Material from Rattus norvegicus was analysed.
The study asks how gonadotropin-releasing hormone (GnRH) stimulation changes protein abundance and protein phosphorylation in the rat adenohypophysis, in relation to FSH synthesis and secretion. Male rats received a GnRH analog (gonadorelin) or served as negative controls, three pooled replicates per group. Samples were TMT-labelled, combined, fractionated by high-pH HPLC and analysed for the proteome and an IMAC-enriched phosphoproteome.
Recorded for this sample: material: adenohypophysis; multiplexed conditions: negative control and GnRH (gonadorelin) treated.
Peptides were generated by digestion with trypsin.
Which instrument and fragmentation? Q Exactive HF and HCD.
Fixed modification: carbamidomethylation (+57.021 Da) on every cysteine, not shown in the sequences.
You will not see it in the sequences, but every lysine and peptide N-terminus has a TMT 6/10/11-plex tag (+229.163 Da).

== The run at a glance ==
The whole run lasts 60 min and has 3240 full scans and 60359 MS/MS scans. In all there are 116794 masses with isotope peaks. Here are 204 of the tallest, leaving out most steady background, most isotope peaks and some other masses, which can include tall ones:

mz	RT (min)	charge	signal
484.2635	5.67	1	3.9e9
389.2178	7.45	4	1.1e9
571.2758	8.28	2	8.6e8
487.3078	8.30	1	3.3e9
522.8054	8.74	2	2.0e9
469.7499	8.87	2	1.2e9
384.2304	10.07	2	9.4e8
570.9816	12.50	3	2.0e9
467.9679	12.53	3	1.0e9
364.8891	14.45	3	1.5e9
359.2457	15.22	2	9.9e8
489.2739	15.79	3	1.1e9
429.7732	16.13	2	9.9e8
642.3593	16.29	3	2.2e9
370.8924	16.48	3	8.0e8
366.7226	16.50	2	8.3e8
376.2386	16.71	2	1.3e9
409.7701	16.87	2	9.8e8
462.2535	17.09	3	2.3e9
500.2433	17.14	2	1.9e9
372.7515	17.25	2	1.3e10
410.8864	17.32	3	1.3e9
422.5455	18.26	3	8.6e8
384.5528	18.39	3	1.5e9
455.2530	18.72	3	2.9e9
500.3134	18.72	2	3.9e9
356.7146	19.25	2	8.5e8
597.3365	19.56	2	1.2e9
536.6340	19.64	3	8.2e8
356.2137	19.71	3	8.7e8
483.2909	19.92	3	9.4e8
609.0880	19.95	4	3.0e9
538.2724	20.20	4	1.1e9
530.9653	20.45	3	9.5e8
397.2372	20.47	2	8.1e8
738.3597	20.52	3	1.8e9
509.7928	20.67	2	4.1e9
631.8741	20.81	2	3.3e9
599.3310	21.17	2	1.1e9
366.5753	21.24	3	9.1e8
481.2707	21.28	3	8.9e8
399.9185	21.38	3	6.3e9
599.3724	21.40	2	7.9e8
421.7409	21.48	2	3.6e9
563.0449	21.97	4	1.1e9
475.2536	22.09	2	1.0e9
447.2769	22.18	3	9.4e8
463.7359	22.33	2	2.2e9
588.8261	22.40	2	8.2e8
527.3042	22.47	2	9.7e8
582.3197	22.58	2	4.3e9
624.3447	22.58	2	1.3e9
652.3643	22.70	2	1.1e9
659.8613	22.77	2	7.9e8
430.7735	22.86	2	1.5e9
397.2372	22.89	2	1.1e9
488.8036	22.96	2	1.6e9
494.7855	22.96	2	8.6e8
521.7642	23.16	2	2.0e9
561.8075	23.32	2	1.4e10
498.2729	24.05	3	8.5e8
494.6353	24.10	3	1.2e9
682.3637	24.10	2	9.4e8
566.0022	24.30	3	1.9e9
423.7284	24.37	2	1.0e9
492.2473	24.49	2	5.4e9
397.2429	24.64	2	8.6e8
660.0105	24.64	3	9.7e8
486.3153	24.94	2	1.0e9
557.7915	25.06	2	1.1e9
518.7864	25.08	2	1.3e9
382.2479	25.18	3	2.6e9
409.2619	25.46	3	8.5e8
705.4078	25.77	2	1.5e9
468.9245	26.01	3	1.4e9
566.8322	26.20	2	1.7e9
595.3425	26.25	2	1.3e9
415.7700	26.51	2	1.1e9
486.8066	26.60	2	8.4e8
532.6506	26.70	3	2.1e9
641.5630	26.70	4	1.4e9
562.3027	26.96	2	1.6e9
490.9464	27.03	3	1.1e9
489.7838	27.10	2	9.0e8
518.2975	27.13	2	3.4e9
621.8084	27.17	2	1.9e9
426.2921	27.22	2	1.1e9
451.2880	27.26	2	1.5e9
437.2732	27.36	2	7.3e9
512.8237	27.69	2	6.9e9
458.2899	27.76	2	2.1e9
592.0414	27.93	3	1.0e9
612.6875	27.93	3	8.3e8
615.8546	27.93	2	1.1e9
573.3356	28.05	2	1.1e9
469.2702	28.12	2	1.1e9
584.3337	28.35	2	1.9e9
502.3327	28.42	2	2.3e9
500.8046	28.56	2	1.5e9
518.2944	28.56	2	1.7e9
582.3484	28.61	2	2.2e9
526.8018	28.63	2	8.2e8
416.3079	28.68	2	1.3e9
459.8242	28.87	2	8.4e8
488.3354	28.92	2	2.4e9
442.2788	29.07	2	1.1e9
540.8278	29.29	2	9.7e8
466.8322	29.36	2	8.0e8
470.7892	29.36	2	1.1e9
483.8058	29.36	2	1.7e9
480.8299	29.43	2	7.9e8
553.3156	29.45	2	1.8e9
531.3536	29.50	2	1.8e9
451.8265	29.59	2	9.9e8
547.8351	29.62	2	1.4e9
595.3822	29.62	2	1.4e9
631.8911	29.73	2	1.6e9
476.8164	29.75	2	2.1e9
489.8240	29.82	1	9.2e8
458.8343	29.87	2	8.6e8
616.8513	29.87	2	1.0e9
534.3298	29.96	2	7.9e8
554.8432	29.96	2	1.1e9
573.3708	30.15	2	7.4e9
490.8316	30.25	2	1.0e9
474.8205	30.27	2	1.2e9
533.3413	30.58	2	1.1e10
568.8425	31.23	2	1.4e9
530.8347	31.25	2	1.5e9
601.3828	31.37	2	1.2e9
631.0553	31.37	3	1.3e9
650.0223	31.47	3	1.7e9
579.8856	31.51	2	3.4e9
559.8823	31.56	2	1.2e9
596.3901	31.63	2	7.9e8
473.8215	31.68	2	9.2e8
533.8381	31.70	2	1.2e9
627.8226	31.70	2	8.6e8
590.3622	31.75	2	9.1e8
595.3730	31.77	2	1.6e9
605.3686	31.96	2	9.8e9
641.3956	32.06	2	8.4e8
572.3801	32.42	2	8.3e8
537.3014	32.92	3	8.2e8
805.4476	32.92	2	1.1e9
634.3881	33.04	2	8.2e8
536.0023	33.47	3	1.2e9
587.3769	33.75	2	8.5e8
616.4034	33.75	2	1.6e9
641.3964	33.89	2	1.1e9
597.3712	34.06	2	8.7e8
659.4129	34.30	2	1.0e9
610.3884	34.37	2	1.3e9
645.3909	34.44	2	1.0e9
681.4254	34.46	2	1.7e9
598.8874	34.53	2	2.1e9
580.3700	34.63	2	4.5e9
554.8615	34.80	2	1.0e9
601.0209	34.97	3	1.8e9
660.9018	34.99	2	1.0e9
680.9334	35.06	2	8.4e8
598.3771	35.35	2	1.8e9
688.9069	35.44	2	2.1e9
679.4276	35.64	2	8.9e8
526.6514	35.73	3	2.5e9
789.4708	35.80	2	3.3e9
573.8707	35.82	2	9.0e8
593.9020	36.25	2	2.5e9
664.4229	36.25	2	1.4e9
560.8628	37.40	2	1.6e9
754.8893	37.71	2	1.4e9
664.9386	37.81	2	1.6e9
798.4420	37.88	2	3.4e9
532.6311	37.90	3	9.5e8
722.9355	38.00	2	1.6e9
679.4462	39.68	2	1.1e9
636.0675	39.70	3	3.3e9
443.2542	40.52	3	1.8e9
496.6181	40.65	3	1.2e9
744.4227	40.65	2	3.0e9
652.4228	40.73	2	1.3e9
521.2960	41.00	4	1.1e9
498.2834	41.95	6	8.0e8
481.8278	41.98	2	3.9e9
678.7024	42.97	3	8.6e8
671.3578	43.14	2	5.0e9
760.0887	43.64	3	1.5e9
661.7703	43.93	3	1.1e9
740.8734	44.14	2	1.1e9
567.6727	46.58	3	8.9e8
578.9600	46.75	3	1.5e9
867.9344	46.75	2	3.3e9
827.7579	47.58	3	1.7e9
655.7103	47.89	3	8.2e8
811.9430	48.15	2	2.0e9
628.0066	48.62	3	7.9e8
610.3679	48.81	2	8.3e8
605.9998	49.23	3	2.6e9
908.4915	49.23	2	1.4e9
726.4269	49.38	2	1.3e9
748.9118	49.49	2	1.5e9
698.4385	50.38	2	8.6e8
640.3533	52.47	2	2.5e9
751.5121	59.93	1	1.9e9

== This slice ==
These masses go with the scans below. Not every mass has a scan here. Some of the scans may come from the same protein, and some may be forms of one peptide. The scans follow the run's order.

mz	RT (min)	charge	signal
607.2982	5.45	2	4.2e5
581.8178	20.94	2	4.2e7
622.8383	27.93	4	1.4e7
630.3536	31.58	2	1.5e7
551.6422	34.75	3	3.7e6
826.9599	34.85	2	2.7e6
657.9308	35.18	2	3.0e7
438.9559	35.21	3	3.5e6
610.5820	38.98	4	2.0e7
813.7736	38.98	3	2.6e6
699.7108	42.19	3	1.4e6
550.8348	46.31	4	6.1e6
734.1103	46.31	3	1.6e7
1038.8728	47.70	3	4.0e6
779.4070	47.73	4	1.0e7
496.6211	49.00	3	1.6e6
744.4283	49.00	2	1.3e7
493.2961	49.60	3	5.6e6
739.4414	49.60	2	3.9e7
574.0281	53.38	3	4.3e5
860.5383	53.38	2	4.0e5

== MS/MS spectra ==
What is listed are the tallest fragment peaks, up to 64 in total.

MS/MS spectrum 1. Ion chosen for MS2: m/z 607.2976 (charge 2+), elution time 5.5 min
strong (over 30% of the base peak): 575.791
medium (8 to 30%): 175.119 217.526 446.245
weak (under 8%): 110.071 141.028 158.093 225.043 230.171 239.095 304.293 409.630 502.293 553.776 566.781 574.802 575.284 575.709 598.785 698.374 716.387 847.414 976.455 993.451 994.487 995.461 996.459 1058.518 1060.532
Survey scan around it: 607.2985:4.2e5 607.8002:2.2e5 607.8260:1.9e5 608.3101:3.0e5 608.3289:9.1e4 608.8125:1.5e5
Identified fragments: none
Proposed peptides: not identified

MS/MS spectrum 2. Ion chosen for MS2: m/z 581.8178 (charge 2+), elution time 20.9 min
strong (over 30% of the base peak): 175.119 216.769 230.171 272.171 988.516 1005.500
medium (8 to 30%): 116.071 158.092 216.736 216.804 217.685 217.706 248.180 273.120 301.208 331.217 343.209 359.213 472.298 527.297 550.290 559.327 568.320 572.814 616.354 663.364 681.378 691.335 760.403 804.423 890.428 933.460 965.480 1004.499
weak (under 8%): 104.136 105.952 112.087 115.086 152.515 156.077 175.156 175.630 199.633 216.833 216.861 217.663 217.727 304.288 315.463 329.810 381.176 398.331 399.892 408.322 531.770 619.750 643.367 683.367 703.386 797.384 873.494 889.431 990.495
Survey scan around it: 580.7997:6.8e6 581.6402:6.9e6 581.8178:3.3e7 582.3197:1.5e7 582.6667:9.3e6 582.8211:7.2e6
Identified fragments:
m/z 112.087: imm. R-NH3
m/z 158.092: y1-NH3
m/z 175.119: y1
m/z 230.171: tag ion
m/z 273.120: y2-NH3
m/z 331.217: a1
m/z 359.213: b1
m/z 472.298: b2
m/z 559.327: b3
m/z 572.814: precursor-H2O++
m/z 616.354: b4
m/z 691.335: y7
m/z 703.386: b5
m/z 760.403: b6
m/z 804.423: y8
m/z 873.494: b7
m/z 988.516: b8
Proposed peptides:
* ELSGSGLDR 0.99
Apparently also in the isolation window: APEPGPPADGGPGAPAR/3 at m/z 581.64, with y3 343.209, y6 568.320, b5 681.378, y11 965.480

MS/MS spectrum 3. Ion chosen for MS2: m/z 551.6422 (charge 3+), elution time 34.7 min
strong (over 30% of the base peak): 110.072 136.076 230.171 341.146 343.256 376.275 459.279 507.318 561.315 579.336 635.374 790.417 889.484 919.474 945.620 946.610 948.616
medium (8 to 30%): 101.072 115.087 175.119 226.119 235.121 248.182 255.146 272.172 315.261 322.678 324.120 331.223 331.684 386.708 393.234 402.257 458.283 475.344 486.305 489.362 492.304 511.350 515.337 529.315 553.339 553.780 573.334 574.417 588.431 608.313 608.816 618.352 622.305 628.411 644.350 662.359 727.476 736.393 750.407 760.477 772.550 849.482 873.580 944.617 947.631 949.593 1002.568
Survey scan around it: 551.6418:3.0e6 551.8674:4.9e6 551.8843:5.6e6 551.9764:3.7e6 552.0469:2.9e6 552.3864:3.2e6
Identified fragments:
m/z 101.072: imm. Q
m/z 136.076: imm. Y
m/z 230.171: tag ion
m/z 341.146: internal-PQD
m/z 376.275: y1
m/z 393.234: b1
m/z 492.304: b2
m/z 507.318: y2
m/z 579.336: b3
m/z 618.352: y3-NH3
m/z 635.374: y3
m/z 849.482: y5
m/z 919.474: b6
Proposed peptides:
* YVSPQDVQMK 0.99

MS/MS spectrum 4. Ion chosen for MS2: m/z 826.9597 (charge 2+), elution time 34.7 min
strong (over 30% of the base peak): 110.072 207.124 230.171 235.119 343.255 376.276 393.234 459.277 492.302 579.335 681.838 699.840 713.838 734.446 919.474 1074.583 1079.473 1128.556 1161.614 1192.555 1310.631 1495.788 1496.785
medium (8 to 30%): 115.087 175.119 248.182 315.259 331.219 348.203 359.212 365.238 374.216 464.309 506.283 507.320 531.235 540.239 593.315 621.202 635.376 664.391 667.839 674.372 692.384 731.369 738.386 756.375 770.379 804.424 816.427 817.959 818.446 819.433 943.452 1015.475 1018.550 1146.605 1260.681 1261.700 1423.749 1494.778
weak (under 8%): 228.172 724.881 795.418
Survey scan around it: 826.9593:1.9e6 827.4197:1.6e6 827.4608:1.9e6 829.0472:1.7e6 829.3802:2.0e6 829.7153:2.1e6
The same neutral mass as scan 3, in a different charge state and at about the same time. Recurring here: that scan's b1, b2, b3, b6, y1, y2 and y3.
Identified fragments:
m/z 230.171: tag ion
m/z 365.238: a1
m/z 376.276: y1
m/z 393.234: b1
m/z 464.309: a2
m/z 492.302: b2
m/z 507.320: y2
m/z 579.335: b3
m/z 635.376: y3
m/z 734.446: y4
m/z 817.959: precursor-H2O++
m/z 818.446: precursor-NH3++
m/z 919.474: b6
m/z 1018.550: b7
m/z 1074.583: y7
m/z 1146.605: b8
m/z 1161.614: y8
m/z 1260.681: y9
Proposed peptides:
* YVSPQDVQMK 0.99

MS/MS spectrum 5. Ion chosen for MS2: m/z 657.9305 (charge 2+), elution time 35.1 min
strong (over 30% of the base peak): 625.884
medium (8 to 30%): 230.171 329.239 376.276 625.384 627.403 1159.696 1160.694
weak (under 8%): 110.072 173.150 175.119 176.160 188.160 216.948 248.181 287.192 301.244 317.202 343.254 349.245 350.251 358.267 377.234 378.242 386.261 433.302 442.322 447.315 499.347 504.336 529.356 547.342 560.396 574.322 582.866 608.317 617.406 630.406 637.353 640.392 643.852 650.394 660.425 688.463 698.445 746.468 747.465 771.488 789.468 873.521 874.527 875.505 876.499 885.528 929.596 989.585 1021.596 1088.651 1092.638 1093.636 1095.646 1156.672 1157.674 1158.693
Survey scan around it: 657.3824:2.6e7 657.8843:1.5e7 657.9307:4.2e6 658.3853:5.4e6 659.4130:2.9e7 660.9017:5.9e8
Identified fragments:
m/z 230.171: tag ion
m/z 287.192: b1
m/z 358.267: a2
m/z 376.276: y1
m/z 386.261: b2
m/z 499.347: b3
m/z 504.336: y2
m/z 627.403: b4
m/z 688.463: y4
m/z 698.445: b5
m/z 929.596: y6
Proposed peptides:
* GVIQAIQK 0.90

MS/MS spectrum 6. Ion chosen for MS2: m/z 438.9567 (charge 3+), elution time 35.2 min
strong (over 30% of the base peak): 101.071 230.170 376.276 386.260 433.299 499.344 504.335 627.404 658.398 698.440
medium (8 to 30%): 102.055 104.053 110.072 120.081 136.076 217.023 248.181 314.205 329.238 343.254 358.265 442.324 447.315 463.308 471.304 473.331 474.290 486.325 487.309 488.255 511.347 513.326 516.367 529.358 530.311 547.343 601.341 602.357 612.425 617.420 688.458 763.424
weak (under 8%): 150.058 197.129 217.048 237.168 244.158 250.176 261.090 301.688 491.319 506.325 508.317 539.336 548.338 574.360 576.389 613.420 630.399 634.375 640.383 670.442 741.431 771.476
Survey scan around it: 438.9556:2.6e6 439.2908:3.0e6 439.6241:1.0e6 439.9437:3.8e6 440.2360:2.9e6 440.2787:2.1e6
The same neutral mass as scan 5, at another charge and at about the same time. Recurring here: that scan's b2, b3, b4, b5, y1, y2 and y4.
Identified fragments:
m/z 101.071: imm. Q
m/z 230.170: tag ion
m/z 244.158: y2-NH3++
m/z 358.265: a2
m/z 376.276: y1
m/z 386.260: b2
m/z 486.325: y2-H2O
m/z 487.309: y2-NH3
m/z 499.344: b3
m/z 504.335: y2
m/z 506.325: y7-NH3++
m/z 617.420: y3
m/z 627.404: b4
m/z 670.442: y4-H2O
m/z 688.458: y4
m/z 698.440: b5
Proposed peptides:
* GVIQAIQK 0.99

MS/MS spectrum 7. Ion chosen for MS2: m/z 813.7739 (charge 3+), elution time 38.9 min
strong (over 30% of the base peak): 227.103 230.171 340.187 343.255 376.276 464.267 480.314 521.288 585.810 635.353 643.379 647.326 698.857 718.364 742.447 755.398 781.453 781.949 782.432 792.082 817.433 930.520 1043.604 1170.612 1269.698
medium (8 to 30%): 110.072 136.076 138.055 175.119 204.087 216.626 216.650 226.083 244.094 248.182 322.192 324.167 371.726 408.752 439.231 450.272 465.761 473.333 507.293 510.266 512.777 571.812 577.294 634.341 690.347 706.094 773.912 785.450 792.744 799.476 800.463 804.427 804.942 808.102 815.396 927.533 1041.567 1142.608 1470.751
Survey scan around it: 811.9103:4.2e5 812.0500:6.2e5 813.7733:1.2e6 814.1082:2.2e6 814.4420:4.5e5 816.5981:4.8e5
Identified fragments:
m/z 110.072: imm. H
m/z 136.076: imm. Y
m/z 175.119: y1
m/z 226.083: internal-NE-H2O
m/z 227.103: internal-EP
m/z 230.171: tag ion
m/z 244.094: internal-NE
m/z 322.192: b3++
m/z 324.167: y5++
m/z 340.187: internal-PEL
m/z 343.255: b1
m/z 371.726: b4++
m/z 439.231: y3
m/z 464.267: b6++
m/z 465.761: y8++
m/z 480.314: b2
m/z 510.266: y4
m/z 512.777: b7-NH3++
m/z 521.288: b7++
m/z 577.294: b8-NH3++
m/z 585.810: b8++
m/z 634.341: b9++
m/z 635.353: y11++
m/z 643.379: b3
m/z 647.326: y5
m/z 690.347: b10-NH3++
m/z 698.857: b10++
m/z 718.364: y6
m/z 742.447: b4
m/z 755.398: b11++
m/z 781.453: b5-H2O
m/z 808.102: precursor-NH3+++
m/z 817.433: y7
m/z 927.533: b6
m/z 930.520: y8
m/z 1041.567: b7
m/z 1043.604: y9
m/z 1170.612: b8
m/z 1269.698: y11
Proposed peptides:
* IHYVGQNEPELLVAHAYTR 0.99

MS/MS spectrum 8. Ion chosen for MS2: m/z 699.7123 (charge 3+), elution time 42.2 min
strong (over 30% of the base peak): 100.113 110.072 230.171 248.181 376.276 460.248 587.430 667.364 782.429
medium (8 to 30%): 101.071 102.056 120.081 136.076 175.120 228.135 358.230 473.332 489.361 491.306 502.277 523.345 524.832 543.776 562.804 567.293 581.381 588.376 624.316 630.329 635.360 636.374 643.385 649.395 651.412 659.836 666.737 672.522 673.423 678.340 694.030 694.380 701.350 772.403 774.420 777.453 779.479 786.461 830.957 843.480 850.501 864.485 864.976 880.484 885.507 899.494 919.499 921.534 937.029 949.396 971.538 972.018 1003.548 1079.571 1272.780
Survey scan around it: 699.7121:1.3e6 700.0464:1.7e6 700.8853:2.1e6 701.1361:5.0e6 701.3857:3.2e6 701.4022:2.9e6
Identified fragments:
m/z 101.071: imm. Q
m/z 102.056: imm. E
m/z 110.072: imm. H
m/z 120.081: imm. F
m/z 136.076: imm. Y
m/z 230.171: tag ion
m/z 376.276: y1
m/z 460.248: b5++
m/z 523.345: y2
m/z 567.293: b7++
m/z 624.316: b8++
m/z 659.836: b9++
m/z 694.030: precursor-NH3+++
m/z 782.429: b4
m/z 850.501: y5
m/z 1079.571: y7
Proposed peptides:
* YLFEHVDNAQQFK 0.98

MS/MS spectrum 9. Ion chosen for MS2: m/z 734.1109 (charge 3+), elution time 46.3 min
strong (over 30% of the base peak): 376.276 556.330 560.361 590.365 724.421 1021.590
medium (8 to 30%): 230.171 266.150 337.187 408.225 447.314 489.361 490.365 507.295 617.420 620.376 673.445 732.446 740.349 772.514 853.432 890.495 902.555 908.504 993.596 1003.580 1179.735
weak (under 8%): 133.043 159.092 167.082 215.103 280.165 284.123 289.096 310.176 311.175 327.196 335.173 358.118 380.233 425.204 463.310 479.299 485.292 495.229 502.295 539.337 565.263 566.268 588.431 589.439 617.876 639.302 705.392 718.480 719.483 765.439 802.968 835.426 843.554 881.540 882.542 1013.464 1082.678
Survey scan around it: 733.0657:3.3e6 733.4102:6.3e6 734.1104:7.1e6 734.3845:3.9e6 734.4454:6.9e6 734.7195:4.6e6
Identified fragments:
m/z 230.171: tag ion
m/z 266.150: internal-PAP
m/z 337.187: internal-PAAP
m/z 376.276: y1
m/z 408.225: internal-PAAPA
m/z 463.310: y2
m/z 485.292: b3
m/z 507.295: internal-PPAAAV
m/z 556.330: b4
m/z 560.361: y3
m/z 590.365: y10++
m/z 673.445: y4
m/z 724.421: b6
m/z 772.514: y5
m/z 843.554: y6
m/z 890.495: b8-H2O
m/z 908.504: b8
m/z 993.596: a9
m/z 1003.580: b9-H2O
m/z 1021.590: b9
m/z 1082.678: y9
m/z 1179.735: y10
Proposed peptides:
* SPAAPAPSLPPAAAVLPSK 0.99
Apparently also in the isolation window: DMYTICQSAGLDGLAK/3 at m/z 734.39, with y2 447.314, y4 617.420, b3 639.302, y5 732.446, b4 740.349, b5 853.432, y7 902.555, b6 1013.464

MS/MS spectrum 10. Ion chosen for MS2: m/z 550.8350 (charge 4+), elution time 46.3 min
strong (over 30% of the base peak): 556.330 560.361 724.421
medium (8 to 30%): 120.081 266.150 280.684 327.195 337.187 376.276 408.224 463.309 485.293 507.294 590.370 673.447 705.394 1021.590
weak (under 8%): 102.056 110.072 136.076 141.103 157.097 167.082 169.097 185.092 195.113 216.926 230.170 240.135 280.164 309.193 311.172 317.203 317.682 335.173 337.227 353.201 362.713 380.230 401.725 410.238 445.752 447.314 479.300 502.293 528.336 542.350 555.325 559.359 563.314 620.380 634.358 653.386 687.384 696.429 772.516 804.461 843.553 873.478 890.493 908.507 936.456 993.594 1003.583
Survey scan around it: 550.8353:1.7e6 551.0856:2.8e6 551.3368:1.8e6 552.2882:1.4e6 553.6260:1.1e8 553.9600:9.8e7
The same neutral mass as scan 9, in a different charge state and at about the same time. The peaks in common include that scan's b9, y1, y2, y3, y4, y5, y6 and y10++.
Identified fragments:
m/z 141.103: internal-PA-CO
m/z 157.097: internal-PS-CO
m/z 167.082: internal-PS-H2O
m/z 169.097: internal-PA
m/z 185.092: internal-PS
m/z 195.113: internal-PP
m/z 230.170: tag ion
m/z 240.135: internal-PAA
m/z 266.150: internal-PAP
m/z 280.684: y3++
m/z 311.172: internal-AAPA
m/z 317.203: b1
m/z 337.187: internal-PAAP
m/z 337.227: y4++
m/z 376.276: y1
m/z 408.224: internal-PAAPA
m/z 410.238: internal-PAAAV
m/z 463.309: y2
m/z 485.293: b3
m/z 507.294: internal-PPAAAV
m/z 528.336: a4
m/z 542.350: y3-H2O
m/z 556.330: b4
m/z 560.361: y3
m/z 590.370: y10++
m/z 653.386: b5
m/z 673.447: y4
m/z 696.429: a6
m/z 724.421: b6
m/z 772.516: y5
m/z 843.553: y6
m/z 890.493: b8-H2O
m/z 908.507: b8
m/z 993.594: a9
m/z 1003.583: b9-H2O
m/z 1021.590: b9
Proposed peptides:
* SPAAPAPSLPPAAAVLPSK 0.99

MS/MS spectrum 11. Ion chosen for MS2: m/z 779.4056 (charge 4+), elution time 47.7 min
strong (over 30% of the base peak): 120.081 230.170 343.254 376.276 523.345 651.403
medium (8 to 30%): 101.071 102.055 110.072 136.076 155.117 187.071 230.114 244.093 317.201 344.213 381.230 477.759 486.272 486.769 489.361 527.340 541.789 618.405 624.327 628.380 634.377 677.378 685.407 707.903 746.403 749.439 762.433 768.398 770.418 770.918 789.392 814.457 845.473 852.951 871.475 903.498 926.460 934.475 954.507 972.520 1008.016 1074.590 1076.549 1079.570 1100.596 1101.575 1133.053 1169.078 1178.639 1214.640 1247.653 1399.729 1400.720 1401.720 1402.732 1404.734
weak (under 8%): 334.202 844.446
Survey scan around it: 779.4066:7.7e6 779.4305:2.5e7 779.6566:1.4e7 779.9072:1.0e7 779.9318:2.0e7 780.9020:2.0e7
Relative to scan 8, the neutral mass is about 1017.48 Da heavier. Shared peaks include that scan's y1, y2 and y7. Moved by the same mass, divided by the ion's charge: scan 8's b8++ to 1133.053 (b18++ here).
Identified fragments:
m/z 101.071: imm. Q
m/z 102.055: imm. E
m/z 110.072: imm. H
m/z 120.081: imm. F
m/z 136.076: imm. Y
m/z 187.071: internal-GE
m/z 230.114: internal-TQ
m/z 230.170: tag ion
m/z 244.093: internal-GEG
m/z 343.254: b1
m/z 376.276: y1
m/z 523.345: y2
m/z 527.340: b3
m/z 628.380: b4
m/z 634.377: y3-NH3
m/z 651.403: y3
m/z 685.407: b5
m/z 762.433: y4-NH3
m/z 814.457: b6
m/z 844.446: y12-NH3++
m/z 852.951: y12++
m/z 871.475: b7
m/z 934.475: y13++
m/z 954.507: b8-H2O
m/z 972.520: b8
m/z 1008.016: y14++
m/z 1079.570: y7
m/z 1133.053: b18++
m/z 1178.639: y8
m/z 1247.653: b10
Proposed peptides:
* LPSTGEGTQFYLFEHVDNAQQFK 0.99

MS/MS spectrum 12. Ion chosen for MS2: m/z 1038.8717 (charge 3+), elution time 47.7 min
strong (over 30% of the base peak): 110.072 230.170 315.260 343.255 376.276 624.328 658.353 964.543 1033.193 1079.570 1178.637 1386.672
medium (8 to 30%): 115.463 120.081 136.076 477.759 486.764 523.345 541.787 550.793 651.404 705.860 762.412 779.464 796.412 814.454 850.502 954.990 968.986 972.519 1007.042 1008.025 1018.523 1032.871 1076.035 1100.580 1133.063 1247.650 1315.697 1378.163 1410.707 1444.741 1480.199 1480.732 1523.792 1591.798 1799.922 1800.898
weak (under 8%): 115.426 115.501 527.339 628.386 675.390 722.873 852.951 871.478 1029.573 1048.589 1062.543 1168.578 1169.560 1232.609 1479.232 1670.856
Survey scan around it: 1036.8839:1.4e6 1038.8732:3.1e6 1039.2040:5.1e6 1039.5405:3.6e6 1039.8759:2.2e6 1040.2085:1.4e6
Same neutral mass as scan 11, in a different charge state and at about the same time. Shared peaks include scan 11's b18++, y1, y2, y3, y7, y8, y12++ and y14++.
Identified fragments:
m/z 110.072: imm. H
m/z 120.081: imm. F
m/z 136.076: imm. Y
m/z 230.170: tag ion
m/z 315.260: a1
m/z 343.255: b1
m/z 376.276: y1
m/z 523.345: y2
m/z 527.339: b3
m/z 628.386: b4
m/z 651.404: y3
m/z 658.353: y9++
m/z 722.873: y10++
m/z 779.464: y4
m/z 796.412: y11++
m/z 814.454: b6
m/z 850.502: y5
m/z 852.951: y12++
m/z 871.478: b7
m/z 964.543: y6
m/z 968.986: b15++
m/z 972.519: b8
m/z 1008.025: y14++
m/z 1018.523: b16++
m/z 1032.871: precursor-H2O+++
m/z 1033.193: precursor-NH3+++
m/z 1062.543: y7-NH3
m/z 1076.035: b17++
m/z 1079.570: y7
m/z 1100.580: b9
m/z 1133.063: b18++
m/z 1168.578: b19++
m/z 1178.637: y8
m/z 1232.609: b20++
m/z 1247.650: b10
m/z 1315.697: y9
m/z 1378.163: y22-NH3++
m/z 1386.672: y22++
m/z 1410.707: b11
m/z 1444.741: y10
m/z 1523.792: b12
m/z 1591.798: y11
m/z 1670.856: b13
m/z 1799.922: b14
Proposed peptides:
* LPSTGEGTQFYLFEHVDNAQQFK 0.99

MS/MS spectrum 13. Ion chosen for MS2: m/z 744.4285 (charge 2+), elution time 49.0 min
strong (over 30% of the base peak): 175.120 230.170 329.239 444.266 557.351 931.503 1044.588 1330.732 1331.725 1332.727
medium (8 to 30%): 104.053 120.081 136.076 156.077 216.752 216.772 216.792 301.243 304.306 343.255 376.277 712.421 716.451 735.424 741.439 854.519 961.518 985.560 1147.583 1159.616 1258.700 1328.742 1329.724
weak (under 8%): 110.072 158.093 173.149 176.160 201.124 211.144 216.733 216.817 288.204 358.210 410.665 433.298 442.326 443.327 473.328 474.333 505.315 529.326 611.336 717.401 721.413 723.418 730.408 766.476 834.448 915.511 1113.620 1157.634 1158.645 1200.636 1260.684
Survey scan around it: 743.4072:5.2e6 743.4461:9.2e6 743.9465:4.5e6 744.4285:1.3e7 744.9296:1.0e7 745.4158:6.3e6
Identified fragments:
m/z 104.053: imm. M
m/z 158.093: y1-NH3
m/z 175.120: y1
m/z 201.124: internal-SL
m/z 211.144: internal-IP
m/z 230.170: tag ion
m/z 288.204: y2
m/z 301.243: a1
m/z 329.239: b1
m/z 358.210: y3-NH3
m/z 444.266: b2
m/z 557.351: b3
m/z 723.418: b5-H2O
m/z 735.424: precursor-H2O++
m/z 741.439: b5
m/z 834.448: y7
m/z 854.519: b6
m/z 931.503: y8
m/z 985.560: b7
m/z 1044.588: y9
m/z 1113.620: b8
m/z 1159.616: y10
Proposed peptides:
* VDIPSLMQSIR 0.99

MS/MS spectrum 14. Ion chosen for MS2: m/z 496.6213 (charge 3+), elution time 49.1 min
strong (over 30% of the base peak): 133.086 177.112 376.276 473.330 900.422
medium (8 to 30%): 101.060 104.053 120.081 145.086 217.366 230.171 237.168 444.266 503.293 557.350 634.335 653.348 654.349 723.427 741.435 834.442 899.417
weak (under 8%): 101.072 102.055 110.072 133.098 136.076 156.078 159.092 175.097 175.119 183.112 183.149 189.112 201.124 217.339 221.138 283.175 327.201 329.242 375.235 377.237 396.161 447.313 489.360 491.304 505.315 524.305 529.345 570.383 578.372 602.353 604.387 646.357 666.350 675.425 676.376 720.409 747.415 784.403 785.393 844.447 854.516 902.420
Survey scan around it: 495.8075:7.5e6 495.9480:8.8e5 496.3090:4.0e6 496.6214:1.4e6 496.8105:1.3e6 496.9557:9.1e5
The same neutral mass as scan 13, at another charge and at about the same time. Recurring here: that scan's b1, b2, b3, b5, b6, y1 and y7.
Identified fragments:
m/z 101.072: imm. Q
m/z 104.053: imm. M
m/z 175.119: y1
m/z 230.171: tag ion
m/z 329.242: b1
m/z 375.235: y3
m/z 444.266: b2
m/z 503.293: y4
m/z 557.350: b3
m/z 634.335: y5
m/z 723.427: b5-H2O
m/z 741.435: b5
m/z 747.415: y6
m/z 834.442: y7
m/z 854.516: b6
Proposed peptides:
* VDIPSLMQSIR 0.99

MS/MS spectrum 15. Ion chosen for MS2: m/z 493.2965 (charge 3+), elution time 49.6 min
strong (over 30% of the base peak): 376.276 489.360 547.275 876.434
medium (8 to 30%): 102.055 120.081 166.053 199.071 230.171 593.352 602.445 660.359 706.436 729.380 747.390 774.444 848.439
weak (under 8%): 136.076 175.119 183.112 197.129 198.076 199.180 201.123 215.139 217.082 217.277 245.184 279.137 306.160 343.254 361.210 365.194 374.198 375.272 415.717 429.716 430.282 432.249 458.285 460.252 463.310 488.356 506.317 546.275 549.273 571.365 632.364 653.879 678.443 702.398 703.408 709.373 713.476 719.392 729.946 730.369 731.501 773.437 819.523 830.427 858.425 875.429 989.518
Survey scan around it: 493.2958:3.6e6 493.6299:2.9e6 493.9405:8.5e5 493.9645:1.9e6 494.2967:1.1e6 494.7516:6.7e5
Identified fragments:
m/z 102.055: imm. E
m/z 183.112: internal-LS-H2O
m/z 199.071: internal-SE-H2O
m/z 201.123: internal-LS
m/z 217.082: internal-SE
m/z 230.171: tag ion
m/z 245.184: y2++
m/z 361.210: b1
m/z 376.276: y1
m/z 432.249: b2
m/z 489.360: y2
m/z 547.275: b3
m/z 602.445: y3
m/z 632.364: a4
m/z 660.359: b4
m/z 713.476: y4-H2O
m/z 719.392: a5
m/z 729.380: b5-H2O
m/z 747.390: b5
m/z 848.439: a6
m/z 858.425: b6-H2O
m/z 876.434: b6
m/z 989.518: b7
Proposed peptides:
* MADLSELLK 0.99

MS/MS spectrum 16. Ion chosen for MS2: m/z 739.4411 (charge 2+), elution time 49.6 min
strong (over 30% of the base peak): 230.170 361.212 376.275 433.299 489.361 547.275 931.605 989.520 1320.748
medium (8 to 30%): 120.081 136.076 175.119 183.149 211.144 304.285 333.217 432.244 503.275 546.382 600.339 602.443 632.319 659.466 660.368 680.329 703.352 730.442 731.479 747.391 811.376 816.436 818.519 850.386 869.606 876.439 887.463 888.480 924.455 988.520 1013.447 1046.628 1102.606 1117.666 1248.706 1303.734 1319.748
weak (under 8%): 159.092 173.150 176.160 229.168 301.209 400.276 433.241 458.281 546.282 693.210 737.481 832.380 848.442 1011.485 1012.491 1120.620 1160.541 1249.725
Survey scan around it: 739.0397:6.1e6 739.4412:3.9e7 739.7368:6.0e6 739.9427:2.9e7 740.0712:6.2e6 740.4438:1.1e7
Same neutral mass as scan 15, at another charge and at about the same time. The peaks in common include that scan's b3, b4, b5, b6, b7, y1, y2 and y3.
Identified fragments:
m/z 230.170: tag ion
m/z 333.217: a1
m/z 361.212: b1
m/z 376.275: y1
m/z 432.244: b2
m/z 489.361: y2
m/z 547.275: b3
m/z 602.443: y3
m/z 660.368: b4
m/z 730.442: precursor-H2O++
m/z 731.479: y4
m/z 747.391: b5
m/z 818.519: y5
m/z 848.442: a6
m/z 876.439: b6
m/z 931.605: y6
m/z 989.520: b7
m/z 1046.628: y7
m/z 1102.606: b8
m/z 1117.666: y8
Proposed peptides:
* MADLSELLK 0.99

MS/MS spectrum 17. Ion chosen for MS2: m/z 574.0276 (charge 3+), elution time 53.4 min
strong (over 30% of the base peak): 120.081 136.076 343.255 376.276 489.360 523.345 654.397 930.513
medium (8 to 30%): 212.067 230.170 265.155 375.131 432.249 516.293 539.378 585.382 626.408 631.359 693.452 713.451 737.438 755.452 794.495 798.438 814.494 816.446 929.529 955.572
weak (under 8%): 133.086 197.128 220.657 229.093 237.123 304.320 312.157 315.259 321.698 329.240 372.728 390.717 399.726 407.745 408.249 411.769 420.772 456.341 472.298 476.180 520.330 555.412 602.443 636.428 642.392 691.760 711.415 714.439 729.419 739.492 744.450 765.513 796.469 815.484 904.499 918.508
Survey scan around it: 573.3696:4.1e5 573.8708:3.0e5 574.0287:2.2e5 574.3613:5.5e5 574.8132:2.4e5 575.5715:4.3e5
Identified fragments:
m/z 136.076: imm. Y
m/z 230.170: tag ion
m/z 329.240: b1
m/z 376.276: y1
m/z 489.360: y2
m/z 602.443: y3
m/z 626.408: b4
m/z 739.492: b5
m/z 765.513: y4
m/z 955.572: b7
Proposed peptides:
* VPSLLTDYILK 0.98

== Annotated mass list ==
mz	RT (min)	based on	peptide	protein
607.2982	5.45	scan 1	unknown	-
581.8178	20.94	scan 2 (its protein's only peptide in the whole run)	ELSGSGLDR	Cog8 (rests on one peptide)
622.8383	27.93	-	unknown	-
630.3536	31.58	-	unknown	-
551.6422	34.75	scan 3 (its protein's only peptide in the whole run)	YVSPQDVQMK	Parp12 (rests on one peptide)
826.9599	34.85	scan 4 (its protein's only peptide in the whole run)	YVSPQDVQMK	Parp12 (rests on one peptide)
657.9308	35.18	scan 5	GVIQAIQK	Rtn4
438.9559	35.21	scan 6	GVIQAIQK	Rtn4
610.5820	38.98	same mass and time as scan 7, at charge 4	IHYVGQNEPELLVAHAYTR	Hmox2
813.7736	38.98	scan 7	IHYVGQNEPELLVAHAYTR	Hmox2
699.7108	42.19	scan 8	YLFEHVDNAQQFK	Hmox2
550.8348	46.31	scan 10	SPAAPAPSLPPAAAVLPSK	Rtn4
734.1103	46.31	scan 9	SPAAPAPSLPPAAAVLPSK	Rtn4
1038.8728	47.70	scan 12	LPSTGEGTQFYLFEHVDNAQQFK	Hmox2
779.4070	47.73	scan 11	LPSTGEGTQFYLFEHVDNAQQFK	Hmox2
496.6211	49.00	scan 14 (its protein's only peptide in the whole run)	VDIPSLMQSIR	Pomgnt2 (rests on one peptide)
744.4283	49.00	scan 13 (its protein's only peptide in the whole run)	VDIPSLMQSIR	Pomgnt2 (rests on one peptide)
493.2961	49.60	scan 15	MADLSELLK	Hmox2
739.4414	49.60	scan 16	MADLSELLK	Hmox2
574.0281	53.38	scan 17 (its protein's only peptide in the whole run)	VPSLLTDYILK	Fez2 (rests on one peptide)
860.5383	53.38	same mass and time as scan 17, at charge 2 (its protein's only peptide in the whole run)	VPSLLTDYILK	Fez2 (rests on one peptide)

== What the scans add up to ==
- Scans 5, 6, 9 and 10: 2 peptides of Reticulon-4 (Rtn4, Q9JK11). These scans cover residues 111-129 and 1030-1037 of its 1163 residues.
- Scans 7, 8, 11, 12, 15 and 16: 4 peptides of Heme oxygenase 2 (Hmox2, P23711). These scans cover residues 29-37, 137-155 and 176-198 of its 315 residues.